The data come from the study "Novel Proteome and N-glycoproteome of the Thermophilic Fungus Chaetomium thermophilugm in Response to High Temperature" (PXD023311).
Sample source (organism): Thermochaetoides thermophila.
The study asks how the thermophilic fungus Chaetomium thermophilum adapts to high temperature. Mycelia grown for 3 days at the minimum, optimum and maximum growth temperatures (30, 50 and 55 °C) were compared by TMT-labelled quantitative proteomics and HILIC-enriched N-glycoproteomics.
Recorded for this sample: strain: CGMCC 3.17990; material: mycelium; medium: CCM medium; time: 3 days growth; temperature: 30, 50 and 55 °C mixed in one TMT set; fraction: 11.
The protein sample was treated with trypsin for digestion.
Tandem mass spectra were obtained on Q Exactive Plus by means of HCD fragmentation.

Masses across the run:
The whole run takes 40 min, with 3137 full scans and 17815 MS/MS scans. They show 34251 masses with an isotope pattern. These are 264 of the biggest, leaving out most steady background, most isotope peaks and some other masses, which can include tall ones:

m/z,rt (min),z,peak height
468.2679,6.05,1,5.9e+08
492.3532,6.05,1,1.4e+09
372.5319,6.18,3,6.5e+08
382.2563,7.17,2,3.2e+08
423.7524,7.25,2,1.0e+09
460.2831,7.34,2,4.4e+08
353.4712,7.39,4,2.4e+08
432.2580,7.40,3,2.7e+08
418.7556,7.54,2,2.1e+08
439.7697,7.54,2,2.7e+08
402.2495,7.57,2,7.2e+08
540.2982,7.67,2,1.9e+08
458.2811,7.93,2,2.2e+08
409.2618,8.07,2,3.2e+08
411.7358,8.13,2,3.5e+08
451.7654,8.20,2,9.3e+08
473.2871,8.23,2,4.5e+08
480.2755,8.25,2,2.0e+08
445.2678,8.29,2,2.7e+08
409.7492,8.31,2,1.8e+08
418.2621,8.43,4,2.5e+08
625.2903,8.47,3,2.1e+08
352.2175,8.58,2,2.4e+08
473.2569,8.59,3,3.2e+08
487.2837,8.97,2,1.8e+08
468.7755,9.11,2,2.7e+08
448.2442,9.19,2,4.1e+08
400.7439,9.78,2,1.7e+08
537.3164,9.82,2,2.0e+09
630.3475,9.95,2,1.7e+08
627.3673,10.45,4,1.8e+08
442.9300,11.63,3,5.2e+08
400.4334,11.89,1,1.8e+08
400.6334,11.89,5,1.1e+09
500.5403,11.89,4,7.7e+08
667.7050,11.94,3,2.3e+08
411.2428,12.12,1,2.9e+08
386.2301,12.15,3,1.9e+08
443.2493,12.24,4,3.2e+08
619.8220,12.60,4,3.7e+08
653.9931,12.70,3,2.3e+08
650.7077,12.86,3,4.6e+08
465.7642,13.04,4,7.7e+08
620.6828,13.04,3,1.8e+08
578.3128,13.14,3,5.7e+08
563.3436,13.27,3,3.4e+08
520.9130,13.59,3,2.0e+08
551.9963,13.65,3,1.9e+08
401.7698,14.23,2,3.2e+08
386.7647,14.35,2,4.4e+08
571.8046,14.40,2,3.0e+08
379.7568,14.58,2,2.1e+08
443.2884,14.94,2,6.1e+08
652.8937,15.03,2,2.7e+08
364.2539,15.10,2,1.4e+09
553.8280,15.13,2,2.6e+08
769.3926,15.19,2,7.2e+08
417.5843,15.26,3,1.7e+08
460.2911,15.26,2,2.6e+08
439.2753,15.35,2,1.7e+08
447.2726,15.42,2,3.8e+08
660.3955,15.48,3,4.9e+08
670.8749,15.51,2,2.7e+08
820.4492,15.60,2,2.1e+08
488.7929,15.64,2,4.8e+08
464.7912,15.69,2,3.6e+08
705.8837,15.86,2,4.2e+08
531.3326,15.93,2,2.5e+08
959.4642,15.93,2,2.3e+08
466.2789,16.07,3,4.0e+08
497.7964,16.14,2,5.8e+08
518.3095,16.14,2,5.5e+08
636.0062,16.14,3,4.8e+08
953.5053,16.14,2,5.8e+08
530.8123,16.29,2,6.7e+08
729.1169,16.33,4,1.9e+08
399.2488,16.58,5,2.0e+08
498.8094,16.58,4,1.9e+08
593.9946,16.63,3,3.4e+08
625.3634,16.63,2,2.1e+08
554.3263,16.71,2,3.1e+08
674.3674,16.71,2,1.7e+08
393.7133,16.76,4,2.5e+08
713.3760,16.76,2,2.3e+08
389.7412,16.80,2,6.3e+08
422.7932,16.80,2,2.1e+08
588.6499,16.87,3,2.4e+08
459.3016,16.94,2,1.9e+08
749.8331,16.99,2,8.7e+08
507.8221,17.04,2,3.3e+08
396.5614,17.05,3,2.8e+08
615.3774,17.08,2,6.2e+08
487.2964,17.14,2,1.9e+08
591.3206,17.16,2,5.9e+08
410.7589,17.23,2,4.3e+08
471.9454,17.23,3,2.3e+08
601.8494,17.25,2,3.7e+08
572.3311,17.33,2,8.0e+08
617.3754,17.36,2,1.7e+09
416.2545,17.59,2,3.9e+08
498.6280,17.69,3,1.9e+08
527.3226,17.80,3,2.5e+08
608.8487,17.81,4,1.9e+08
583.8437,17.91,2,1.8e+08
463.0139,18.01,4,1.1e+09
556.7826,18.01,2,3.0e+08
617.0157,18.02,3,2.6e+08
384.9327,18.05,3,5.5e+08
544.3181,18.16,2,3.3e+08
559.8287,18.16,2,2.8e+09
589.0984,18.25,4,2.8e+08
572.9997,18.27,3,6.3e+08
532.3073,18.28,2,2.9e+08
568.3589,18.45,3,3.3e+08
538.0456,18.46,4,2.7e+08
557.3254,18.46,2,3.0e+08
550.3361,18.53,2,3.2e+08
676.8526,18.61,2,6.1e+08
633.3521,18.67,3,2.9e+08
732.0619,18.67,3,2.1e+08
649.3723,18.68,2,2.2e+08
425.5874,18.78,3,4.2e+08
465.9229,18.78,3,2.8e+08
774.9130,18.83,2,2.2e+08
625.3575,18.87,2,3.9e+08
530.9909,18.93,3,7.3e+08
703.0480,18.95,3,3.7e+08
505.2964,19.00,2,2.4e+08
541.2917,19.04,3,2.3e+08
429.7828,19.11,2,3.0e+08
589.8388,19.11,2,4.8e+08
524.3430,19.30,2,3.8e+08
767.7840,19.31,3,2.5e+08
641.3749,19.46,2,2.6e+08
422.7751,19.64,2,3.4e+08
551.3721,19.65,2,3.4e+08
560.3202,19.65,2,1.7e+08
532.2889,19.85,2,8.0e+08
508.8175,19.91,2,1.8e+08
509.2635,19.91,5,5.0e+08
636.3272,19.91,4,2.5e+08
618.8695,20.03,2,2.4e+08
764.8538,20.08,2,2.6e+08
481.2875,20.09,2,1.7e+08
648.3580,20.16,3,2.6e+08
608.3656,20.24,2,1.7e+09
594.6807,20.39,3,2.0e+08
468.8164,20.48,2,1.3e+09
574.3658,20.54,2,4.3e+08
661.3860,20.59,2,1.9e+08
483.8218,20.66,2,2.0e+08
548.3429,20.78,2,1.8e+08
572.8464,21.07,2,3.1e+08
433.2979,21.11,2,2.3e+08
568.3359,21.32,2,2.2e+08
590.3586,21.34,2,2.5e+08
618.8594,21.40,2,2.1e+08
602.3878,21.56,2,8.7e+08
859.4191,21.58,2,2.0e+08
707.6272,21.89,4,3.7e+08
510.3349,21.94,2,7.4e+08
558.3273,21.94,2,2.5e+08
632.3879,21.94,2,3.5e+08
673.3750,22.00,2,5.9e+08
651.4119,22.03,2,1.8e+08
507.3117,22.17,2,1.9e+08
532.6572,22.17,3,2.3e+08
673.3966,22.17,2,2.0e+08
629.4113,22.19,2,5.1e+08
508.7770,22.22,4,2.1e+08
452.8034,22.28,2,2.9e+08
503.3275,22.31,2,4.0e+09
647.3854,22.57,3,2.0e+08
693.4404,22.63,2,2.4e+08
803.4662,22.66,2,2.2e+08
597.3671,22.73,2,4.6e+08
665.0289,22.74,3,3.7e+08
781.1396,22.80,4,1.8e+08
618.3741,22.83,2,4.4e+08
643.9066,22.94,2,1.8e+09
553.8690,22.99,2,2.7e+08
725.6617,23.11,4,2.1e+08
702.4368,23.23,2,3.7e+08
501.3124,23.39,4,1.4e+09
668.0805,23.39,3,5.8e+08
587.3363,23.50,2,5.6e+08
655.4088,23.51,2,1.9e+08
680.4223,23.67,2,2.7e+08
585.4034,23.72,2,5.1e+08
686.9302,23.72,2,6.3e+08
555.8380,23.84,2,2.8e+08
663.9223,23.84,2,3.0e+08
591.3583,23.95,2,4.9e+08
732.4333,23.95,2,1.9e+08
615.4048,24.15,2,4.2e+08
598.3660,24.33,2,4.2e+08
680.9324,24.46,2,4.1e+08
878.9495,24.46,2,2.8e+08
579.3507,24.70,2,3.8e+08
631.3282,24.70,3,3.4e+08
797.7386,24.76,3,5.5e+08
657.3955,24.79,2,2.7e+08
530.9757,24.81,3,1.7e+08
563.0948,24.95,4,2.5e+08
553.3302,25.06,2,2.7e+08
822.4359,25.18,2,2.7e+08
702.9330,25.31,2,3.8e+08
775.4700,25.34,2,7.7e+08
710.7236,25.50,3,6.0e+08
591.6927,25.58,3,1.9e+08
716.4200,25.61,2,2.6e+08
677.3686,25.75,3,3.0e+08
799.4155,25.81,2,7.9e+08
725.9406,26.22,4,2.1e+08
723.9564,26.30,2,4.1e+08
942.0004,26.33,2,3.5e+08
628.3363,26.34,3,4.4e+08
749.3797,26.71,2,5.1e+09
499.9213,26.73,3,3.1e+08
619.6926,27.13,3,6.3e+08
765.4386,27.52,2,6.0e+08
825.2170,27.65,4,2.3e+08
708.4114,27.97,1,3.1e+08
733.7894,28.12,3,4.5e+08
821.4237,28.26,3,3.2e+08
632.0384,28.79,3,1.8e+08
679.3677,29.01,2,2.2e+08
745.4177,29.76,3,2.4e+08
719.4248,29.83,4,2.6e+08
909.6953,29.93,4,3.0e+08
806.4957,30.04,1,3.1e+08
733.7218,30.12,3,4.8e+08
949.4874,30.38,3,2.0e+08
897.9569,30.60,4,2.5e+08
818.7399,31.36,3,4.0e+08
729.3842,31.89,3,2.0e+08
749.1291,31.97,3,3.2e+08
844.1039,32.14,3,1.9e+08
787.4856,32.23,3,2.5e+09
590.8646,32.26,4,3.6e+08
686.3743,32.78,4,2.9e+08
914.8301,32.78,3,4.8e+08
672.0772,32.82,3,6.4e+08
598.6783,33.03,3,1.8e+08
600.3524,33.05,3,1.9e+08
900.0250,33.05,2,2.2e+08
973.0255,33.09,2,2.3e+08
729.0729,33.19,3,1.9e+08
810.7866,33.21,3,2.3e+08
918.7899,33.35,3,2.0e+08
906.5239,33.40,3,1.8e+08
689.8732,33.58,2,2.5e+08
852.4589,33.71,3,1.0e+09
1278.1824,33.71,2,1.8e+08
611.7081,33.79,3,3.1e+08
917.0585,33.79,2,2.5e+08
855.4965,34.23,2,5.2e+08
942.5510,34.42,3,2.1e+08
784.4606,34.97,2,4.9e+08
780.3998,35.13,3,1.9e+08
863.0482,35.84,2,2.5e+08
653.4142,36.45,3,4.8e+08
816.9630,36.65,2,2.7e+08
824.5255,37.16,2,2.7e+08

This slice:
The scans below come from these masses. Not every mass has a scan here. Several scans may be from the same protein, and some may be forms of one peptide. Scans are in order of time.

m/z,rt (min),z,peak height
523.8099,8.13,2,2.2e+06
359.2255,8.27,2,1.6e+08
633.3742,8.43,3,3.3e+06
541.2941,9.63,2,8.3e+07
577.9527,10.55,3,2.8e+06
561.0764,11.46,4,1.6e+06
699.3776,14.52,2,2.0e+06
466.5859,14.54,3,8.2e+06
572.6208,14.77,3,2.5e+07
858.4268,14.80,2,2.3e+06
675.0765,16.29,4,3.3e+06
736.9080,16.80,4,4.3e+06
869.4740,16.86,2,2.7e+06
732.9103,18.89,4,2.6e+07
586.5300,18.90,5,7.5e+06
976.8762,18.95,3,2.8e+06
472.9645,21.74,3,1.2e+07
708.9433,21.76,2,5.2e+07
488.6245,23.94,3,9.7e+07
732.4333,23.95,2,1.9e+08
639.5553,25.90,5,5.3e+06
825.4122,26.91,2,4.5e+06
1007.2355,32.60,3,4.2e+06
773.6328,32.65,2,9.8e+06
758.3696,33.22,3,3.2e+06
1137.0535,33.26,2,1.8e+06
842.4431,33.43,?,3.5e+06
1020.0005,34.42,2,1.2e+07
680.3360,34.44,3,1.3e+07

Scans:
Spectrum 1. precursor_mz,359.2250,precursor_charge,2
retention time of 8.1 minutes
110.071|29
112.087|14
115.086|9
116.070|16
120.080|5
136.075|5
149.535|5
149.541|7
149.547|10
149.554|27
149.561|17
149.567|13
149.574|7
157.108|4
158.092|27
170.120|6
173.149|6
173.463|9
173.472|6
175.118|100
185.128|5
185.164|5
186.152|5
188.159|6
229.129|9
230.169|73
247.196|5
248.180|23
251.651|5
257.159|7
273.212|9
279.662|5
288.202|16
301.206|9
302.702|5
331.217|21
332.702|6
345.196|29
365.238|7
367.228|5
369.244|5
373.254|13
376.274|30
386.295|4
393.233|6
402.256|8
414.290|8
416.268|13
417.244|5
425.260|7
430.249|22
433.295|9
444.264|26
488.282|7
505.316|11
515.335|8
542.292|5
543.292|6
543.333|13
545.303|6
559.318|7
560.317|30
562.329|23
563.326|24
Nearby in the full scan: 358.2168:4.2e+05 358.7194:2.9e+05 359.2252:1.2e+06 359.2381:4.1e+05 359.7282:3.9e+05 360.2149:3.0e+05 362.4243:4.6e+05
Best candidate: none found

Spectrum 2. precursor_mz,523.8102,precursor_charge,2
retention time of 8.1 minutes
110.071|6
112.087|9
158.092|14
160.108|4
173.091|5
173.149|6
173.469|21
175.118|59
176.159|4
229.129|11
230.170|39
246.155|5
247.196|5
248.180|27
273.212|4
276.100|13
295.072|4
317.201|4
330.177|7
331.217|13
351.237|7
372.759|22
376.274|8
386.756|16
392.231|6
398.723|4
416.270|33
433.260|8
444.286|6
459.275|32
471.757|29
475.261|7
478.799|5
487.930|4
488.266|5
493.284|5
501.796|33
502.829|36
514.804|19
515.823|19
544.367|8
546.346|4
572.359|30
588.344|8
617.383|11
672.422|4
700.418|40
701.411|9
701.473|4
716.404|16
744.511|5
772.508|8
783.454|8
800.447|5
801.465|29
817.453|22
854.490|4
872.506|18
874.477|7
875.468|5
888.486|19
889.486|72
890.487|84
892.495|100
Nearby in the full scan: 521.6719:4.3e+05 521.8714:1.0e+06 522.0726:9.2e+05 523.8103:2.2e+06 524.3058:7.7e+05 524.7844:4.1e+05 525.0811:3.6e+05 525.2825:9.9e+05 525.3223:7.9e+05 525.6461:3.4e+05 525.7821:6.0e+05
Best candidate: (+229.16)-TQIQTAR (confidence 99%)
Peak labels:
ion	m/z
y1	175.12
y2	246.16
y4	475.26
y5	588.34
y6	716.40
b1	331.22
b2	459.28
b3	572.36
b4	700.42
b5	801.47
b6	872.51
y1-NH3	158.09
y2-NH3	229.13
y3-NH3	330.18
b5-H2O	783.45
b6-H2O	854.49
a3	544.37
a4	672.42
precursor-H2O²⁺	514.80
immonium R-NH3	112.09
tag ion	230.17

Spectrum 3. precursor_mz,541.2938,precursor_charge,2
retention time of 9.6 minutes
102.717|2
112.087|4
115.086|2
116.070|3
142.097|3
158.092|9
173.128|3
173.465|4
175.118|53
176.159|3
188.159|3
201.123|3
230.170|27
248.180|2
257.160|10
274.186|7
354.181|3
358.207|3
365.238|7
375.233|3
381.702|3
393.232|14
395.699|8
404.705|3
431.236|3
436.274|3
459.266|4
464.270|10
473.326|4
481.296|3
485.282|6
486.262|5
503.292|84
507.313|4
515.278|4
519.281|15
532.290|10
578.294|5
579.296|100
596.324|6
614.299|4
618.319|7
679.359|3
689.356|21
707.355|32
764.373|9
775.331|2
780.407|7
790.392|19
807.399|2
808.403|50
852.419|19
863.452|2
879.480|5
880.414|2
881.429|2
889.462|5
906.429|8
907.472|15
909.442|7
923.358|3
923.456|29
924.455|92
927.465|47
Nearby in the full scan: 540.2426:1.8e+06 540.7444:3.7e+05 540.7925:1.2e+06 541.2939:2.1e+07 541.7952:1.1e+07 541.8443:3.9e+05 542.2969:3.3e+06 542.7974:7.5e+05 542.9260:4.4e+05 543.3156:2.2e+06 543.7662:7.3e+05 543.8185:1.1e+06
Best candidate: (+229.16)-YADQTVR (confidence 99%)
Peak labels:
ion	m/z
y1	175.12
y2	274.19
y3	375.23
y4	503.29
y5	618.32
y6	689.36
b1	393.23
b2	464.27
b3	579.30
b4	707.36
b5	808.40
b6	907.47
y1-NH3	158.09
y2-NH3	257.16
y3-NH3	358.21
y4-H2O	485.28
y4-NH3	486.26
b5-H2O	790.39
b6-H2O	889.46
a1	365.24
a2	436.27
a4	679.36
a5	780.41
a6	879.48
precursor-H2O²⁺	532.29
internal-TV-CO	173.13
internal-TV	201.12
immonium R-NH3	112.09
tag ion	230.17

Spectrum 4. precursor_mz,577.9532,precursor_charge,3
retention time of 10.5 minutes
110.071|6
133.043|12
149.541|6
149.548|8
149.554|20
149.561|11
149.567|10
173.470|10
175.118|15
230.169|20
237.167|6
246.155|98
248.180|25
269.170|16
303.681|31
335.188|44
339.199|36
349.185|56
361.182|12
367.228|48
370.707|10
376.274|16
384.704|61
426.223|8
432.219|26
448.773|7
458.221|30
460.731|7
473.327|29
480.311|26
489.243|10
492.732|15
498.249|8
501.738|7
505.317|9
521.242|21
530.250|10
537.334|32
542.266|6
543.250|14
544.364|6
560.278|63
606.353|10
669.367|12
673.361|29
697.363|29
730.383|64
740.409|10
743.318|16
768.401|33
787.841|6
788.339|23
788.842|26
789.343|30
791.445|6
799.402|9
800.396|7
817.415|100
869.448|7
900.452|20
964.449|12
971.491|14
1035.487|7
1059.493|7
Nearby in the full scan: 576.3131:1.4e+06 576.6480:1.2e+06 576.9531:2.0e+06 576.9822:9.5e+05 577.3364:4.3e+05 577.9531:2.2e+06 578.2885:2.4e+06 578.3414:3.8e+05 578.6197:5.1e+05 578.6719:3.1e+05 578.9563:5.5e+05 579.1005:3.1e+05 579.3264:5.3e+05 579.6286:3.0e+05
Best candidate: (+229.16)-HIGC(+57.02)AM(+15.99)SGLQADAR (confidence 99%)
Peak labels:
ion	m/z
y1	175.12
y2	246.16
y3	361.18
y4	432.22
y5	560.28
y6	673.36
y7	730.38
y8	817.42
y9	964.45
y10	1035.49
b1	367.23
b2	480.31
b3	537.33
b3²⁺	269.17
b4	697.36
b4²⁺	349.19
b5	768.40
b5²⁺	384.70
b6²⁺	458.22
b7²⁺	501.74
b8	1059.49
b8²⁺	530.25
y5-H2O	542.27
y5-NH3	543.25
y8-H2O	799.40
y9-CH4SO	900.45
y10-CH4SO	971.49
b7-H2O²⁺	492.73
b8-H2O²⁺	521.24
a4	669.37
a5	740.41
immonium H	110.07
immonium C(cam)	133.04
tag ion	230.17

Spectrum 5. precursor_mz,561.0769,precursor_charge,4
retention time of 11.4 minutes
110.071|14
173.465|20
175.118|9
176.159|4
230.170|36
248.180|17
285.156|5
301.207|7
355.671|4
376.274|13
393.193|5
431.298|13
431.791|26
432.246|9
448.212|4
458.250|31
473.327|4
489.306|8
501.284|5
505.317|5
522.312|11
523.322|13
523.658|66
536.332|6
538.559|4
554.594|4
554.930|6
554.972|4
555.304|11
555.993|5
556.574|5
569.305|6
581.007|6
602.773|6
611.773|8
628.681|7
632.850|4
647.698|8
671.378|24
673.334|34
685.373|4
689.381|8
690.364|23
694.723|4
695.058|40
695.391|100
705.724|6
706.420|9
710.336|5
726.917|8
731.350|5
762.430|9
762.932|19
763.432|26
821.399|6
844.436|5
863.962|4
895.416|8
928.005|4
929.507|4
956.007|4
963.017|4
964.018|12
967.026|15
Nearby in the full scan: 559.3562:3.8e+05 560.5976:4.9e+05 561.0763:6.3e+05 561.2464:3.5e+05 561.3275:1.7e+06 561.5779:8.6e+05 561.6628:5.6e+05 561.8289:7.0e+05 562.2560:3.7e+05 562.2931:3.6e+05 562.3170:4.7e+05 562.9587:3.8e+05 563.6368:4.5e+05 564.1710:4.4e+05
Best candidate: (+229.16)-AAEGDAYK(+229.16)DK(+229.16)EK(+229.16) (confidence 99%)
Peak labels:
ion	m/z
y1	376.27
y2	505.32
y3²⁺	431.79
y4²⁺	489.31
y7³⁺	523.66
y9³⁺	581.01
y11³⁺	647.70
b1	301.21
b3	501.28
b5	673.33
b8²⁺	632.85
b9²⁺	690.36
precursor-H2O⁴⁺	556.57
tag ion	230.17

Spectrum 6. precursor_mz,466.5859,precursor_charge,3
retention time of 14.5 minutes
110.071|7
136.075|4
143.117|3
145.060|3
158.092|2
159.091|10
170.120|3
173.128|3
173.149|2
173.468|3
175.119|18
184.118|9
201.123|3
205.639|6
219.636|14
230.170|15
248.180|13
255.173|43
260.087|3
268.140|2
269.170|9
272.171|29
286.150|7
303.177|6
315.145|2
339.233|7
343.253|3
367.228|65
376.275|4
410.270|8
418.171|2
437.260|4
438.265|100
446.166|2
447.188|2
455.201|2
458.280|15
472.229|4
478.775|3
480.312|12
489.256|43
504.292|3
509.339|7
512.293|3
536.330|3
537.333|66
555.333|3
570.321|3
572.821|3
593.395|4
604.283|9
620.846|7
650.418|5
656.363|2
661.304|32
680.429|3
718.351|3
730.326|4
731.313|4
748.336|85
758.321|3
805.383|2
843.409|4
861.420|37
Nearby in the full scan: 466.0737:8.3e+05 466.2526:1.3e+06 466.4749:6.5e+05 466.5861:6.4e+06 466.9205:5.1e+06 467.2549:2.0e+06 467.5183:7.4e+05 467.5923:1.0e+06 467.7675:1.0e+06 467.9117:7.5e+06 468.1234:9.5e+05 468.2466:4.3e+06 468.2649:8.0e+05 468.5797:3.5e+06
Best candidate: (+229.16)-HAVLSGDWQR (confidence 99%)
Peak labels:
ion	m/z
y1	175.12
y2	303.18
y3	489.26
y4	604.28
y5	661.30
y6	748.34
y7	861.42
b1	367.23
b1²⁺	184.12
b2	438.27
b2²⁺	219.64
b3	537.33
b3²⁺	269.17
b4	650.42
y1-NH3	158.09
y2-NH3	286.15
y3-NH3	472.23
y6-H2O	730.33
y6-NH3	731.31
y7-H2O	843.41
a1	339.23
a2	410.27
a3	509.34
internal-SG	145.06
internal-LS-CO	173.13
internal-LS	201.12
internal-SGD	260.09
internal-WQ	315.15
internal-SGDW	446.17
immonium H	110.07
immonium W	159.09
tag ion	230.17

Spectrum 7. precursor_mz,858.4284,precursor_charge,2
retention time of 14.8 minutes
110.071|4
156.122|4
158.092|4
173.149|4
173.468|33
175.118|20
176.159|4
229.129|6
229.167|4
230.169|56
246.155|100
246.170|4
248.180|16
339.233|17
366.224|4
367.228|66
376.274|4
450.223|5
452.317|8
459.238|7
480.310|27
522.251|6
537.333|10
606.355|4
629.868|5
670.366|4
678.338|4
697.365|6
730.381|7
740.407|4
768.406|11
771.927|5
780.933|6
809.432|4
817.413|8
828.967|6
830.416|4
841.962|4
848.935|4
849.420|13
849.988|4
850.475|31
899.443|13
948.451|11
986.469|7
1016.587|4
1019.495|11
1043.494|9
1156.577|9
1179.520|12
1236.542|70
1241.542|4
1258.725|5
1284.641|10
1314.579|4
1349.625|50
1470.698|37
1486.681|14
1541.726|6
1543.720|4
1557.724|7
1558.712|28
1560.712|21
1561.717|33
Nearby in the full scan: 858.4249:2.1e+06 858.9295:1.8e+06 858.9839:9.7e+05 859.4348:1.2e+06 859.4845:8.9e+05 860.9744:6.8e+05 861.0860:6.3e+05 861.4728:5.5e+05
Compared with scan 4, the neutral mass is about 16.00 Da lighter. Shared peaks include scan 4's b2, b3, b4, b5, y1, y2, y7 and y8. Moved by the same mass, divided by the ion's charge: that scan's b8 to 1043.49, b8²⁺ to 522.25, y9 to 948.45, y10 to 1019.50.
Best candidate: (+229.16)-HIGC(+57.02)AMSGLQADAR (confidence 99%)
Peak labels:
ion	m/z
y1	175.12
y2	246.16
y7	730.38
y8	817.41
y9	948.45
y10	1019.50
y11	1179.52
y12	1236.54
y13	1349.63
b1	367.23
b2	480.31
b3	537.33
b4	697.37
b5	768.41
b6	899.44
b7	986.47
b8	1043.49
b8²⁺	522.25
b9	1156.58
b10	1284.64
b11²⁺	678.34
b12	1470.70
b13	1541.73
y1-NH3	158.09
y2-NH3	229.13
a1	339.23
a2	452.32
a5	740.41
precursor-H2O²⁺	849.42
immonium H	110.07
tag ion	230.17

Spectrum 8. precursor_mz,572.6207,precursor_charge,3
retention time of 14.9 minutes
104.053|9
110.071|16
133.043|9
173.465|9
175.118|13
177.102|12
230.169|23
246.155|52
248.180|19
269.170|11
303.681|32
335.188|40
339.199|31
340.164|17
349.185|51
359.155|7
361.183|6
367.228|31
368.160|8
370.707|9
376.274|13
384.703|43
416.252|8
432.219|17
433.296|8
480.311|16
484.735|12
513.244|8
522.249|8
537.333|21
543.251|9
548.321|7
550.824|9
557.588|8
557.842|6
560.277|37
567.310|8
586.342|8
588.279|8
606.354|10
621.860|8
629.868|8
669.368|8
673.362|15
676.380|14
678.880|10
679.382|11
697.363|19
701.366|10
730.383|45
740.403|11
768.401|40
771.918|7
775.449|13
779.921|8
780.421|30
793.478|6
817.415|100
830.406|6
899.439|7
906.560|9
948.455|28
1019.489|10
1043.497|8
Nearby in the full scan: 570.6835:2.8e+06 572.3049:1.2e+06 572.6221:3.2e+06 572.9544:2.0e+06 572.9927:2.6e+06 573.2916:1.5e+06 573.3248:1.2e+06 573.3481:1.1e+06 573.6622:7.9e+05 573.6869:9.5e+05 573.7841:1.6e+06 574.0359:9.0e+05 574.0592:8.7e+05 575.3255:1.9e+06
Same neutral mass as scan 7, in a different charge state and at about the same time. The peaks in common include scan 7's b8, b8²⁺, y1, y2, y7, y8, y9 and y10.
Best candidate: (+229.16)-HIGC(+57.02)AMSGLQADAR (confidence 99%)
Peak labels:
ion	m/z
y1	175.12
y2	246.16
y3	361.18
y4	432.22
y5	560.28
y6	673.36
y7	730.38
y8	817.42
y9	948.46
y10	1019.49
b1	367.23
b2	480.31
b3	537.33
b3²⁺	269.17
b4	697.36
b4²⁺	349.19
b5	768.40
b5²⁺	384.70
b6	899.44
b8	1043.50
b8²⁺	522.25
y5-NH3	543.25
b7-H2O²⁺	484.74
b8-H2O²⁺	513.24
a4	669.37
a5	740.40
immonium M	104.05
immonium H	110.07
immonium C(cam)	133.04
tag ion	230.17

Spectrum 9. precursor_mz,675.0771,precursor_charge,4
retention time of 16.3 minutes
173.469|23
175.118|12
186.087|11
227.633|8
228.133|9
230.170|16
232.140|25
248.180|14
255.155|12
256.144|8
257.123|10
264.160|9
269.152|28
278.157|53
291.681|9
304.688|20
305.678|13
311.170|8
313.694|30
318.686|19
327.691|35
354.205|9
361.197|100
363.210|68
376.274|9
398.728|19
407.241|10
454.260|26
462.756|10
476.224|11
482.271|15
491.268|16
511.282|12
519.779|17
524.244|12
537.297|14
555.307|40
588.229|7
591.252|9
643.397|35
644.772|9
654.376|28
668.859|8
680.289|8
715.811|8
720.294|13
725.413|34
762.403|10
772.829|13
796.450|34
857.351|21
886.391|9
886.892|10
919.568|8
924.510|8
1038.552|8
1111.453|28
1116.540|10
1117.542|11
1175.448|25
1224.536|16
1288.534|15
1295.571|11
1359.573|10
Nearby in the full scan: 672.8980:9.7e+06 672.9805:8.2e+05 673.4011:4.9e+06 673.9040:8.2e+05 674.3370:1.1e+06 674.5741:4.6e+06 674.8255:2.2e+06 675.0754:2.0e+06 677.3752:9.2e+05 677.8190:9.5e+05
Best candidate: (+229.16)-SHTVAAQGGINAALGNM(+15.99)HEDDWR selected as M+2 (confidence 99%)
Peak labels:
ion	m/z
y1	175.12
y2	361.20
y3	476.22
y4	591.25
y5	720.29
y6	857.35
y9	1175.45
y9²⁺	588.23
y10	1288.53
y10²⁺	644.77
y11	1359.57
y11²⁺	680.29
y12²⁺	715.81
y13²⁺	772.83
y16²⁺	886.39
b2	454.26
b2²⁺	227.63
b3	555.31
b3²⁺	278.16
b4	654.38
b4²⁺	327.69
b5	725.41
b5²⁺	363.21
b6	796.45
b6²⁺	398.73
b7	924.51
b7²⁺	462.76
b8²⁺	491.27
b9	1038.55
b9²⁺	519.78
b12²⁺	668.86
y9-CH4SO	1111.45
y10-CH4SO	1224.54
y11-CH4SO	1295.57
b3-H2O	537.30
b3-H2O²⁺	269.15
b4-H2O²⁺	318.69
b5-H2O²⁺	354.21
internal-QG	186.09
internal-IN	228.13
internal-AQG	257.12
tag ion	230.17
y16²⁺+i	886.89

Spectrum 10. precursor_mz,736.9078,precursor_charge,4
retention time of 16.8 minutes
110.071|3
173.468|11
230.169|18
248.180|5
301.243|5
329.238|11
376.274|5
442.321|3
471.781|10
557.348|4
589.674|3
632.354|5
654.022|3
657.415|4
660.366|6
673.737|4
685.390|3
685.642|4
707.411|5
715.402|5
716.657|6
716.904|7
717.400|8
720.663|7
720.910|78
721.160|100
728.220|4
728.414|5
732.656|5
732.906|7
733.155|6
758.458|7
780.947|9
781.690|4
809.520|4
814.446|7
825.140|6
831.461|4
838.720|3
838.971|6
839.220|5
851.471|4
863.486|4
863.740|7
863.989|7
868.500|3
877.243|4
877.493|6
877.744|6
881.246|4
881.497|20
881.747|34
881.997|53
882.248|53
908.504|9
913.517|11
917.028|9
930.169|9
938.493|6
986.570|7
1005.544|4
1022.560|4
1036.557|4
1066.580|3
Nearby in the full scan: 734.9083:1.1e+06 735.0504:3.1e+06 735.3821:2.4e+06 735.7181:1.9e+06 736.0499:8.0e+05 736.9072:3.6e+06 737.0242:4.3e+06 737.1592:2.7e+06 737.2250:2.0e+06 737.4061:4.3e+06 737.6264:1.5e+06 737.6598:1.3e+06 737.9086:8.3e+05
Best candidate: (+229.16)-VITNTLDENEC(+57.02)K(+229.16)PVPPM(+15.99)K(+229.16)R (confidence 90%)
Peak labels:
ion	m/z
b1	329.24
b2	442.32
b4	657.42
b5	758.46
b7	986.57
b12²⁺	938.49
b14²⁺	1036.56
y5-CH4SO	809.52
a1	301.24
precursor-CH4SO⁴⁺	720.91
precursor-NH3⁴⁺	732.66
tag ion	230.17
precursor-CH4SO⁴⁺+i	721.16
precursor-NH3⁴⁺+i	732.91
precursor-NH3⁴⁺+2i	733.16

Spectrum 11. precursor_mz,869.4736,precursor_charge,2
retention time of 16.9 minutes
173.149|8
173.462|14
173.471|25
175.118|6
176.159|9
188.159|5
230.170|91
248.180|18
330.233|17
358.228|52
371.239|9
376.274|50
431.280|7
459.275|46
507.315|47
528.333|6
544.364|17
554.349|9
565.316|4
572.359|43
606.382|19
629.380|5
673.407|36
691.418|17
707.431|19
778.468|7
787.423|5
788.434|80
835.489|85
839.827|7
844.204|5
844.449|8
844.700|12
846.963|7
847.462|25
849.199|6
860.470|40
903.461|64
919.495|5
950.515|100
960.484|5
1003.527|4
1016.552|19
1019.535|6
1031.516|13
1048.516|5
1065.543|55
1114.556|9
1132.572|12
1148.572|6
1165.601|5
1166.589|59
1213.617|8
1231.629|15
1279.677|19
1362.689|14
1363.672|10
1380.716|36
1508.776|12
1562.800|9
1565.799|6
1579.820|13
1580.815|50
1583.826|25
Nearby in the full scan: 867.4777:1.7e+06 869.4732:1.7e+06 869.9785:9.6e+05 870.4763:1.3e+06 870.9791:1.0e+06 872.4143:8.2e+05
Best candidate: (+229.16)-QTITN(+0.98)DGATVMK(+229.16) (confidence 99%)
Peak labels:
ion	m/z
y1	376.27
y2	507.32
y3	606.38
y4	707.43
y5	778.47
y6	835.49
y7	950.52
y8	1065.54
y9	1166.59
y10	1279.68
y11	1380.72
b1	358.23
b2	459.28
b3	572.36
b4	673.41
b5	788.43
b6	903.46
b7	960.48
b8	1031.52
b9	1132.57
b10	1231.63
y8-NH3	1048.52
y9-H2O	1148.57
b3-H2O	554.35
b9-H2O	1114.56
b10-H2O	1213.62
a1	330.23
a2	431.28
a3	544.36
a8	1003.53
precursor-H2O²⁺	860.47
tag ion	230.17

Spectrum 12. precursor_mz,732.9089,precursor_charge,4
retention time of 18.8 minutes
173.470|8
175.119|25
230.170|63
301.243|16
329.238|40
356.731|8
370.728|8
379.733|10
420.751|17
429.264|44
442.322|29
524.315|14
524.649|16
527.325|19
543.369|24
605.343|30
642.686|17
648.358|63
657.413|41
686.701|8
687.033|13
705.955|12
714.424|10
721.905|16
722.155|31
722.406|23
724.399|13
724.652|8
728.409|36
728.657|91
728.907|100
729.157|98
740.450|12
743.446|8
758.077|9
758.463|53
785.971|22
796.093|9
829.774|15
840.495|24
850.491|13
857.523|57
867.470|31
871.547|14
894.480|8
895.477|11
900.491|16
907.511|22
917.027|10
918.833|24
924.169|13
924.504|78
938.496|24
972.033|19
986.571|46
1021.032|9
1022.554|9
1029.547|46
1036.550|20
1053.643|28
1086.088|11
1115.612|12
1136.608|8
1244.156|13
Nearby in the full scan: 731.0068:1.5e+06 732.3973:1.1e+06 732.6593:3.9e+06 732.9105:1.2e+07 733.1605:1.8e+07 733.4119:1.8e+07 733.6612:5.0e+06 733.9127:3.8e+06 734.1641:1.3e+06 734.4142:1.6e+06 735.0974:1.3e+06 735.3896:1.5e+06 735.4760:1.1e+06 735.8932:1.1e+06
Against scan 10, the neutral mass is about 16.00 Da lighter. Recurring here: scan 10's b1, b2, b4, b5, b7, b12²⁺ and b14²⁺.
Best candidate: (+229.16)-VITNTLDENEC(+57.02)K(+229.16)PVPPMK(+229.16)R (confidence 99%)
Peak labels:
ion	m/z
y1	175.12
y5	857.52
y5²⁺	429.26
y7	1053.64
y7²⁺	527.33
y8²⁺	705.96
y9²⁺	785.97
y9³⁺	524.32
y10²⁺	850.49
y11²⁺	907.51
y11³⁺	605.34
y12²⁺	972.03
y12³⁺	648.36
y13²⁺	1029.55
y13³⁺	686.70
y14²⁺	1086.09
y14³⁺	724.40
y15²⁺	1136.61
y15³⁺	758.08
y16³⁺	796.09
y17²⁺	1244.16
y17³⁺	829.77
y18³⁺	867.47
b1	329.24
b2	442.32
b3	543.37
b4	657.41
b5	758.46
b6	871.55
b7	986.57
b8	1115.61
b12²⁺	938.50
b14²⁺	1036.55
b18³⁺	918.83
y4-NH3	743.45
y5-NH3	840.50
y5-NH3²⁺	420.75
y13-NH3²⁺	1021.03
b5-H2O	740.45
a1	301.24
precursor-H2O⁴⁺	728.41
precursor-NH3⁴⁺	728.66
tag ion	230.17
y9³⁺+i	524.65
y13³⁺+i	687.03
precursor-NH3⁴⁺+i	728.91
precursor-NH3⁴⁺+2i	729.16

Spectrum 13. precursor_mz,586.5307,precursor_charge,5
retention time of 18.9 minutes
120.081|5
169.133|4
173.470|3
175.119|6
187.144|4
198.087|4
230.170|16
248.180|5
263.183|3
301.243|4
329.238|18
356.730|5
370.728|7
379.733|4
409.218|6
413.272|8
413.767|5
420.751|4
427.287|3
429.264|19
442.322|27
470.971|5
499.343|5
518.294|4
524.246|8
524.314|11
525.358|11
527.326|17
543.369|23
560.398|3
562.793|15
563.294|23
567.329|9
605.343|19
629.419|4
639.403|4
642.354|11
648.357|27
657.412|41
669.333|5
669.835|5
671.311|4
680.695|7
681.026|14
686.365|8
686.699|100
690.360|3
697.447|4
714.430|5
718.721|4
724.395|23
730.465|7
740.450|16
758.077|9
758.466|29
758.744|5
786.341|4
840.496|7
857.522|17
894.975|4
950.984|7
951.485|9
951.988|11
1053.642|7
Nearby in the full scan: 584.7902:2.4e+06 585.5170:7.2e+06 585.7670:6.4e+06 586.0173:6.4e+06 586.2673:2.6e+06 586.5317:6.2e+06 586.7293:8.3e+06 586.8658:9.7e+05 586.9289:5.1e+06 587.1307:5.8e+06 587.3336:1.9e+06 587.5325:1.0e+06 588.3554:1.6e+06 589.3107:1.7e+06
The same neutral mass as scan 12, in a different charge state and at about the same time. Shared peaks include scan 12's y7, y7²⁺, y9³⁺, y11³⁺, y12³⁺, y13³⁺, y14³⁺ and y15³⁺.
Best candidate: (+229.16)-VITNTLDENEC(+57.02)K(+229.16)PVPPMK(+229.16)R (confidence 99%)
Peak labels:
ion	m/z
y1	175.12
y5	857.52
y5²⁺	429.26
y7	1053.64
y7²⁺	527.33
y8³⁺	470.97
y9³⁺	524.31
y10³⁺	567.33
y11³⁺	605.34
y12³⁺	648.36
y13³⁺	686.70
y14³⁺	724.40
y15³⁺	758.08
b1	329.24
b2	442.32
b3	543.37
b4	657.41
b5	758.47
y5-NH3	840.50
y5-NH3²⁺	420.75
y8-NH3²⁺	697.45
b3-H2O	525.36
b4-H2O	639.40
b5-H2O	740.45
a1	301.24
a4	629.42
a5	730.47
internal-C(+57.02)K(+229.16)	518.29
tag ion	230.17

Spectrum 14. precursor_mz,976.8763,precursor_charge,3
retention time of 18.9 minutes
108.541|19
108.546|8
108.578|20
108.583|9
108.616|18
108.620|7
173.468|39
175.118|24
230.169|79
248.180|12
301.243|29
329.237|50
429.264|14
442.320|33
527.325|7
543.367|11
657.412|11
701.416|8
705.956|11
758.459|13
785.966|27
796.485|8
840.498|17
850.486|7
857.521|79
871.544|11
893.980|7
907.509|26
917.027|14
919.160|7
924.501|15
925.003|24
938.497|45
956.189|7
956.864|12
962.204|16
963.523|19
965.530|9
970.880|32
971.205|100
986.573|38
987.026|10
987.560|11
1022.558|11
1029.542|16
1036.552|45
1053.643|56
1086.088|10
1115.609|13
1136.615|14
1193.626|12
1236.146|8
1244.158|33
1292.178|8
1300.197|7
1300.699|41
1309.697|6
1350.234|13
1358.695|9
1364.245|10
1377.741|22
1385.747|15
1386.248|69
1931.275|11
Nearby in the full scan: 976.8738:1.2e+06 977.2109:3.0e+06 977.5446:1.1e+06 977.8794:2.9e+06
Same neutral mass as scan 12, at another charge and at about the same time. Recurring here: scan 12's y8²⁺, y9²⁺, y10²⁺, y11²⁺, y13²⁺, y14²⁺, y15²⁺ and y17²⁺.
Best candidate: (+229.16)-VITNTLDENEC(+57.02)K(+229.16)PVPPMK(+229.16)R (confidence 99%)
Peak labels:
ion	m/z
y1	175.12
y5	857.52
y5²⁺	429.26
y7	1053.64
y7²⁺	527.33
y8²⁺	705.96
y9²⁺	785.97
y10²⁺	850.49
y11²⁺	907.51
y13²⁺	1029.54
y14²⁺	1086.09
y15²⁺	1136.62
y16²⁺	1193.63
y17²⁺	1244.16
y18²⁺	1300.70
b1	329.24
b2	442.32
b3	543.37
b4	657.41
b5	758.46
b6	871.54
b7	986.57
b8	1115.61
b10	1358.70
b12²⁺	938.50
b13²⁺	987.03
b14²⁺	1036.55
b18²⁺	1377.74
y5-NH3	840.50
y12-NH3²⁺	963.52
y18-NH3²⁺	1292.18
a1	301.24
precursor-H2O³⁺	970.88
precursor-NH3³⁺	971.21
tag ion	230.17

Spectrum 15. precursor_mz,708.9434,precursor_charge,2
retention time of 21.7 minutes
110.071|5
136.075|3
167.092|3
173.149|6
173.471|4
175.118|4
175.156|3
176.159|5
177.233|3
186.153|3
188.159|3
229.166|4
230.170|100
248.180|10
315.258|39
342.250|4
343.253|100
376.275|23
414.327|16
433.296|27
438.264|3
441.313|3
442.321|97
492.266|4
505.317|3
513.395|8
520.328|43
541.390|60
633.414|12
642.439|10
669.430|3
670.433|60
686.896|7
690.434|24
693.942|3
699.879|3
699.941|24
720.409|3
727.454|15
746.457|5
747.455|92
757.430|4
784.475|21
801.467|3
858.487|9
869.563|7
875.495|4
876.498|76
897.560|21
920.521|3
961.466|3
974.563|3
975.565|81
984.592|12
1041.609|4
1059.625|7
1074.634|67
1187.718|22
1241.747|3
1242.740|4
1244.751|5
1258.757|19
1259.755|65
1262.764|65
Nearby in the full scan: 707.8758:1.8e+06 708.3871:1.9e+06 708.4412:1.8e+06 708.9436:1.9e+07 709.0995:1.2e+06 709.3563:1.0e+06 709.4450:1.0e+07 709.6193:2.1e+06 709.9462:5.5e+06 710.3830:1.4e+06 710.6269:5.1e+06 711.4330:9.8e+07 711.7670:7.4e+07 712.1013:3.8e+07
Best candidate: (+229.16)-LVVEGGLSGK(+229.16) (confidence 99%)
Peak labels:
ion	m/z
y1	376.28
y2	433.30
y3	520.33
y4	633.41
y5	690.43
y6	747.46
y7	876.50
y8	975.57
y9	1074.63
b1	343.25
b2	442.32
b3	541.39
b4	670.43
b5	727.45
b6	784.48
b7	897.56
b8	984.59
b9	1041.61
y7-H2O	858.49
a1	315.26
a2	414.33
a3	513.40
a4	642.44
a7	869.56
precursor-H2O²⁺	699.94
tag ion	230.17

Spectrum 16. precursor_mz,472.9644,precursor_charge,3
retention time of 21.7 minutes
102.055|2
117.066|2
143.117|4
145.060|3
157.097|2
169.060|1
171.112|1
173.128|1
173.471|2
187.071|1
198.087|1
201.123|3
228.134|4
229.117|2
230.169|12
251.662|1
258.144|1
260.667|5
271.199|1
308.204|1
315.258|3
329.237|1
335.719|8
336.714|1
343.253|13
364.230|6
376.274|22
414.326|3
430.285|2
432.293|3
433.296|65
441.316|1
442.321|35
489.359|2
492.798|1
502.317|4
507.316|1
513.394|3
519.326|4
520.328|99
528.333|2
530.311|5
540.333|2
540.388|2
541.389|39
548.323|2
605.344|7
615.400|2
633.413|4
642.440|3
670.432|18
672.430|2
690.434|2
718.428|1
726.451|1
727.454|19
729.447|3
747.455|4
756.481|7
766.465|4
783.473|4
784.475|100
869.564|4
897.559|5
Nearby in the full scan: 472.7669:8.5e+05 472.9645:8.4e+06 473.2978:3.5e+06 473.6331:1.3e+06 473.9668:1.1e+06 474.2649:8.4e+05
Same neutral mass as scan 15, in a different charge state and at about the same time. Shared peaks include that scan's b6, b7, y1, y2, y3, y4, y5 and y6.
Best candidate: (+229.16)-LVVEGGLSGK(+229.16) (confidence 99%)
Peak labels:
ion	m/z
y1	376.27
y2	433.30
y3	520.33
y3²⁺	260.67
y4	633.41
y5	690.43
y6	747.46
b1	343.25
b2	442.32
b3	541.39
b4	670.43
b5	727.45
b6	784.48
b7	897.56
y3-H2O	502.32
y3-H2O²⁺	251.66
y4-H2O	615.40
y4-H2O²⁺	308.20
y5-H2O²⁺	336.71
y6-H2O	729.45
b6-H2O	766.47
a1	315.26
a2	414.33
a3	513.39
a4	642.44
a6	756.48
a7	869.56
internal-SG-CO	117.07
internal-GL-CO	143.12
internal-SG	145.06
internal-EG-H2O	169.06
internal-GL	171.11
internal-LS-CO	173.13
internal-EG	187.07
internal-LS	201.12
internal-GGL	228.13
internal-VE	229.12
internal-GLS	258.14
immonium E	102.06
tag ion	230.17

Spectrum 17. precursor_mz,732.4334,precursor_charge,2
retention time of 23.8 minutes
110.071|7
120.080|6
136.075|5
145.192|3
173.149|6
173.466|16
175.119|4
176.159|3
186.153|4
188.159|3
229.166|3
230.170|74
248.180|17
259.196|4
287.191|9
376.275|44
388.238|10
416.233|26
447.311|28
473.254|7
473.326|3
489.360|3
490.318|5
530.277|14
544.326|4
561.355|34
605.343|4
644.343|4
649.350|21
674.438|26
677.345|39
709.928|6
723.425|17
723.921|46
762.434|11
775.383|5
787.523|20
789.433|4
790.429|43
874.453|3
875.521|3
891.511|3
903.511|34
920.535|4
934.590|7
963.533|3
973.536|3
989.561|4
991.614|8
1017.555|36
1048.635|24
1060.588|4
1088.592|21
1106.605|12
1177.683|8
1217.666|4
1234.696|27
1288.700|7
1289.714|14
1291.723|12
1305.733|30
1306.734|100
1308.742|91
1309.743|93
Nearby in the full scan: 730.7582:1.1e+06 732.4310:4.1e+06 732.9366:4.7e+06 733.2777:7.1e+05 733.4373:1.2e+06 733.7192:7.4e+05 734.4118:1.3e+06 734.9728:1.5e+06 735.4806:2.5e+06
Best candidate: (+229.16)-GEGGFLLNAK(+229.16) (confidence 99%)
Peak labels:
ion	m/z
y1	376.28
y2	447.31
y3	561.36
y4	674.44
y5	787.52
y6	934.59
y7	991.61
y8	1048.64
y9	1177.68
b1	287.19
b2	416.23
b3	473.25
b4	530.28
b5	677.35
b6	790.43
b7	903.51
b8	1017.56
b9	1088.59
y3-NH3	544.33
a1	259.20
a2	388.24
a5	649.35
a6	762.43
a7	875.52
a8	989.56
precursor-H2O²⁺	723.43
precursor-NH3²⁺	723.92
immonium F	120.08
tag ion	230.17

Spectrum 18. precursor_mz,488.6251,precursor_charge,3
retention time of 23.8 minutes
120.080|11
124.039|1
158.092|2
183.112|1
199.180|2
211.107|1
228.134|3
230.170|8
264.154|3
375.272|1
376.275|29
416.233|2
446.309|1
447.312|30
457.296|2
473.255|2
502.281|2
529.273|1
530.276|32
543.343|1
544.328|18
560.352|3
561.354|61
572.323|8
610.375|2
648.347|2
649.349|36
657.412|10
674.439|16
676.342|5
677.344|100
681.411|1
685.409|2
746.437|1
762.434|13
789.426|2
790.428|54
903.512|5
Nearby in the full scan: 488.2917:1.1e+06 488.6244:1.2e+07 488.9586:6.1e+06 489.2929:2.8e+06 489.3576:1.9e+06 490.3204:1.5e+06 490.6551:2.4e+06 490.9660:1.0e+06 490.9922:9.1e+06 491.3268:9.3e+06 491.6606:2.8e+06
The same neutral mass as scan 17, in a different charge state and at about the same time. Recurring here: that scan's b4, b5, b6, b7, y1, y2, y3 and y4.
Best candidate: (+229.16)-GEGGFLLNAK(+229.16) (confidence 99%)
Peak labels:
ion	m/z
y1	376.28
y2	447.31
y3	561.35
y4	674.44
b2	416.23
b3	473.26
b4	530.28
b5	677.34
b6	790.43
b7	903.51
y3-H2O	543.34
y3-NH3	544.33
y4-NH3	657.41
a4	502.28
a5	649.35
a6	762.43
internal-LN	228.13
immonium F	120.08
tag ion	230.17

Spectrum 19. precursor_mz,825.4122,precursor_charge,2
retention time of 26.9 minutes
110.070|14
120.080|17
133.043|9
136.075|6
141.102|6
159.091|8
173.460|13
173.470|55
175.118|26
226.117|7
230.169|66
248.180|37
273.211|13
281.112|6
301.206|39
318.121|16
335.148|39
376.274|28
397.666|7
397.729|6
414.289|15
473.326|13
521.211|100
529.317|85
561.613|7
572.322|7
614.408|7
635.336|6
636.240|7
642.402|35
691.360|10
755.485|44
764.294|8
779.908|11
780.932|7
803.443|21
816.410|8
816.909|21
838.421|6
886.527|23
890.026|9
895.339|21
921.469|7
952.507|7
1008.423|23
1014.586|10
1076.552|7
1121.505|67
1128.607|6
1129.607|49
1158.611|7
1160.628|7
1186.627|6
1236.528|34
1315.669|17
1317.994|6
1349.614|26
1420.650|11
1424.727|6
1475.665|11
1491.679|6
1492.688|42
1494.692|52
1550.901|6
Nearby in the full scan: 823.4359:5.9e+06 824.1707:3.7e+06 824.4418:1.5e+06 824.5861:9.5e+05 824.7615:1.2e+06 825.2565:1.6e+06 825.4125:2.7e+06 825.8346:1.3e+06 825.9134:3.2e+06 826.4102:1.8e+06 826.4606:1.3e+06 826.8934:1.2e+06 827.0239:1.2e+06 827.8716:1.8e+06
Best candidate: (+229.16)-AIDLLMQDGEC(+57.02)R (confidence 99%)
Peak labels:
ion	m/z
y1	175.12
y2	335.15
y4	521.21
y5	636.24
y6	764.29
y7	895.34
y8	1008.42
y9	1121.51
y10	1236.53
y11	1349.61
b1	301.21
b2	414.29
b3	529.32
b4	642.40
b5	755.49
b6	886.53
b7	1014.59
b8	1129.61
b9	1186.63
b10	1315.67
y2-NH3	318.12
a1	273.21
a4	614.41
precursor-H2O²⁺	816.41
immonium C(cam)	133.04
tag ion	230.17

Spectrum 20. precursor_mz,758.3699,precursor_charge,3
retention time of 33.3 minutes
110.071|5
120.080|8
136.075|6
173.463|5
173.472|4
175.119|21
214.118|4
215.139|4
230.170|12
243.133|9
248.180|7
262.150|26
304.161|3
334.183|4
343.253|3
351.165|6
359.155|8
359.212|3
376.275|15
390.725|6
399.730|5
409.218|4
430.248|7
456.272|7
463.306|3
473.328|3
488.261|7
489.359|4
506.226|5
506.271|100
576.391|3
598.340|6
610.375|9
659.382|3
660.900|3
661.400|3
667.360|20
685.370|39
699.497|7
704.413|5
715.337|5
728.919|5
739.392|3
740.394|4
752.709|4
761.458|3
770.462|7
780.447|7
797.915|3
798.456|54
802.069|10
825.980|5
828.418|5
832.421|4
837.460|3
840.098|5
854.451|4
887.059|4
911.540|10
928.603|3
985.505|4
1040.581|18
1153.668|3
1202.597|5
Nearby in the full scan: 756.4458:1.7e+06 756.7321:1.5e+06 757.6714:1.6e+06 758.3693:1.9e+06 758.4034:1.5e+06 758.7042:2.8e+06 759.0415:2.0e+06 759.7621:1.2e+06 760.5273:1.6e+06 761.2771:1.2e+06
Best candidate: (+229.16)-EAPASIIELENYGC(+47.98)PFSR (confidence 85%)
Peak labels:
ion	m/z
y1	175.12
y2	262.15
y3	409.22
y4	506.27
b1	359.21
b2	430.25
b4	598.34
b5	685.37
b6	798.46
b7	911.54
b8	1040.58
b9	1153.67
y4-H2O	488.26
b5-H2O	667.36
b6-H2O	780.45
a6	770.46
internal-IE-CO	215.14
internal-IE	243.13
immonium F	120.08
immonium Y	136.08
tag ion	230.17

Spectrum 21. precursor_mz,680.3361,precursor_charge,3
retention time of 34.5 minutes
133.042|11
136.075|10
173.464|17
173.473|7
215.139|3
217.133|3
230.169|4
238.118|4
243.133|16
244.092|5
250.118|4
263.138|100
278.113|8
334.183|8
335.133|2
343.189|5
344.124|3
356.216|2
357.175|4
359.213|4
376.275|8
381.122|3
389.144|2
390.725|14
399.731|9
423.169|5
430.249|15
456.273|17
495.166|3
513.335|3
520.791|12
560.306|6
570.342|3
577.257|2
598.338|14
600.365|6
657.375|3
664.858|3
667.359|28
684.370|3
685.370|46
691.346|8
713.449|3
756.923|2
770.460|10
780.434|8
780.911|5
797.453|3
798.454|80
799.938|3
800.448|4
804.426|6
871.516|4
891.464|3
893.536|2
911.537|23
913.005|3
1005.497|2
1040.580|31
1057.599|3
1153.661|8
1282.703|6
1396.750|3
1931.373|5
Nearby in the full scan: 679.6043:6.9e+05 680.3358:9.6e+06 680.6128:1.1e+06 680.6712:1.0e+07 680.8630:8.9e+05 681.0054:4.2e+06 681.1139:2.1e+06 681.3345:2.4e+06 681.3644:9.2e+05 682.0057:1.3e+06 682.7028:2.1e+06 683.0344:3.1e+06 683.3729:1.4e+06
Against scan 20, the neutral mass is about 234.10 Da lighter. The peaks in common include that scan's b1, b2, b4, b5, b6, b7, b8 and b9.
Best candidate: (+229.16)-EAPASIIELENYGC(+57.02)PF (confidence 99%)
Peak labels:
ion	m/z
y2	263.14
y3	423.17
b1	359.21
b2	430.25
b4	598.34
b5	685.37
b6	798.45
b7	911.54
b8	1040.58
b9	1153.66
b10	1282.70
b11	1396.75
b5-H2O	667.36
a4	570.34
a5	657.38
a6	770.46
internal-IE-CO	215.14
internal-IE	243.13
internal-EN	244.09
internal-NY-CO	250.12
internal-NY	278.11
internal-NYG	335.13
internal-IIE	356.22
internal-LEN	357.18
internal-YGC(+57.02)	381.12
internal-NYGC(+57.02)	495.17
immonium C(cam)	133.04
immonium Y	136.08
tag ion	230.17

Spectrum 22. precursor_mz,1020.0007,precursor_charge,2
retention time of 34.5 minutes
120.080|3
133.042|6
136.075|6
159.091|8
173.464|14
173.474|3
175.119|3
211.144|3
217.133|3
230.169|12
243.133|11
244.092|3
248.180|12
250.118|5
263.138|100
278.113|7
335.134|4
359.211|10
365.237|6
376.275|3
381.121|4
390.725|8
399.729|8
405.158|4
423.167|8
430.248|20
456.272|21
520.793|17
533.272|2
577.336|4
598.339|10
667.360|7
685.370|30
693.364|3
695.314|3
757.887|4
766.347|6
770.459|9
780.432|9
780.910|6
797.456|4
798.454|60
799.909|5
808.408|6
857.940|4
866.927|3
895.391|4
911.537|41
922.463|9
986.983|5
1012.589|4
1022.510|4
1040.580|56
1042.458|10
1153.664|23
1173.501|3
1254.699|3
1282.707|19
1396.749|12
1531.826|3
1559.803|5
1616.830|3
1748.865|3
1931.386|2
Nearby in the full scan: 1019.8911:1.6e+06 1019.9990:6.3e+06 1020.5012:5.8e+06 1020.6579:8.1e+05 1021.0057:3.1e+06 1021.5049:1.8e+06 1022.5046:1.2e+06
The same neutral mass as scan 21, in a different charge state and at about the same time. Recurring here: scan 21's b6, b7, b8, b9, b10, b11, y2 and y3.
Best candidate: (+229.16)-EAPASIIELENYGC(+57.02)PF (confidence 99%)
Peak labels:
ion	m/z
y2	263.14
y3	423.17
b1	359.21
b2	430.25
b4	598.34
b5	685.37
b6	798.45
b7	911.54
b8	1040.58
b9	1153.66
b10	1282.71
b11	1396.75
b12	1559.80
b13	1616.83
y3-H2O	405.16
b5-H2O	667.36
a6	770.46
a8	1012.59
internal-IE	243.13
internal-EN	244.09
internal-NY-CO	250.12
internal-NY	278.11
internal-NYG	335.13
internal-YGC(+57.02)	381.12
immonium F	120.08
immonium C(cam)	133.04
immonium Y	136.08
tag ion	230.17

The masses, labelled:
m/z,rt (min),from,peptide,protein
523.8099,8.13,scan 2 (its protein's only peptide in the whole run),(+229.16)-TQIQTAR,Ribosomal protein s13-like protein (G0S836) (rests on one peptide)
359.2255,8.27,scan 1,no label,-
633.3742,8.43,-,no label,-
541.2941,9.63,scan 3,(+229.16)-YADQTVR,T-complex protein 1 subunit eta (G0S2X8)
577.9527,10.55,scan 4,(+229.16)-HIGC(+57.02)AM(+15.99)SGLQADAR,Proteasome alpha-type subunits domain-containing protein (G0S8E5)
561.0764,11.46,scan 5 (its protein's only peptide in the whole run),(+229.16)-AAEGDAYK(+229.16)DK(+229.16)EK(+229.16),Nuclear speckle splicing regulatory protein 1 N-terminal domain-containing protein (G0S515) (rests on one peptide)
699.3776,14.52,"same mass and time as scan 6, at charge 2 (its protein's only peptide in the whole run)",(+229.16)-HAVLSGDWQR,CTLH domain-containing protein (G0SFF1) (rests on one peptide)
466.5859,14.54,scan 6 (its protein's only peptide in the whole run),(+229.16)-HAVLSGDWQR,CTLH domain-containing protein (G0SFF1) (rests on one peptide)
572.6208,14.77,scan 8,(+229.16)-HIGC(+57.02)AMSGLQADAR,Proteasome alpha-type subunits domain-containing protein (G0S8E5)
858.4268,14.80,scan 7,(+229.16)-HIGC(+57.02)AMSGLQADAR,Proteasome alpha-type subunits domain-containing protein (G0S8E5)
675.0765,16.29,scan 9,(+229.16)-SHTVAAQGGINAALGNM(+15.99)HEDDWR selected as M+2,"Succinate dehydrogenase [ubiquinone] flavoprotein subunit, mitochondrial (G0SCP6)"
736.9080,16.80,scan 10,(+229.16)-VITNTLDENEC(+57.02)K(+229.16)PVPPM(+15.99)K(+229.16)R,"Succinate dehydrogenase [ubiquinone] flavoprotein subunit, mitochondrial (G0SCP6)"
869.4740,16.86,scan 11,(+229.16)-QTITN(+0.98)DGATVMK(+229.16),T-complex protein 1 subunit eta (G0S2X8)
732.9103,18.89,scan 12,(+229.16)-VITNTLDENEC(+57.02)K(+229.16)PVPPMK(+229.16)R,"Succinate dehydrogenase [ubiquinone] flavoprotein subunit, mitochondrial (G0SCP6)"
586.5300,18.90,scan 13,(+229.16)-VITNTLDENEC(+57.02)K(+229.16)PVPPMK(+229.16)R,"Succinate dehydrogenase [ubiquinone] flavoprotein subunit, mitochondrial (G0SCP6)"
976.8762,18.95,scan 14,(+229.16)-VITNTLDENEC(+57.02)K(+229.16)PVPPMK(+229.16)R,"Succinate dehydrogenase [ubiquinone] flavoprotein subunit, mitochondrial (G0SCP6)"
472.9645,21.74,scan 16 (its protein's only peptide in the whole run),(+229.16)-LVVEGGLSGK(+229.16),Complex 1 LYR protein domain-containing protein (G0S144) (rests on one peptide)
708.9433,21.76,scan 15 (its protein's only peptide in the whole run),(+229.16)-LVVEGGLSGK(+229.16),Complex 1 LYR protein domain-containing protein (G0S144) (rests on one peptide)
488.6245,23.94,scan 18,(+229.16)-GEGGFLLNAK(+229.16),"Succinate dehydrogenase [ubiquinone] flavoprotein subunit, mitochondrial (G0SCP6)"
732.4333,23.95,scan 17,(+229.16)-GEGGFLLNAK(+229.16),"Succinate dehydrogenase [ubiquinone] flavoprotein subunit, mitochondrial (G0SCP6)"
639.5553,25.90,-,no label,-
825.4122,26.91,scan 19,(+229.16)-AIDLLMQDGEC(+57.02)R,"Succinate dehydrogenase [ubiquinone] flavoprotein subunit, mitochondrial (G0SCP6)"
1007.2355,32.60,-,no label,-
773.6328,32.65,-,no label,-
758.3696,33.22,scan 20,(+229.16)-EAPASIIELENYGC(+47.98)PFSR,"Succinate dehydrogenase [ubiquinone] flavoprotein subunit, mitochondrial (G0SCP6)"
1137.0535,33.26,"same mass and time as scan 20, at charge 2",(+229.16)-EAPASIIELENYGC(+47.98)PFSR,"Succinate dehydrogenase [ubiquinone] flavoprotein subunit, mitochondrial (G0SCP6)"
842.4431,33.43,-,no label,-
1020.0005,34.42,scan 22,(+229.16)-EAPASIIELENYGC(+57.02)PF,"Succinate dehydrogenase [ubiquinone] flavoprotein subunit, mitochondrial (G0SCP6)"
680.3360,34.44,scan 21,(+229.16)-EAPASIIELENYGC(+57.02)PF,"Succinate dehydrogenase [ubiquinone] flavoprotein subunit, mitochondrial (G0SCP6)"

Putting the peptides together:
- Scans 3 and 11: 2 peptides of T-complex protein 1 subunit eta (CTHT_0018870, G0S2X8, Chaetomium thermophilum). These scans cover residues 81-92 and 446-452 of its 575 residues.
- Scans 9, 10, 12, 13, 14, 17, 18, 19, 20, 21 and 22: 6 peptides of Succinate dehydrogenase [ubiquinone] flavoprotein subunit, mitochondrial (CTHT_0057970, G0SCP6, Chaetomium thermophilum). These scans cover residues 99-121, 146-163, 222-233, 314-323 and 629-647 of its 649 residues.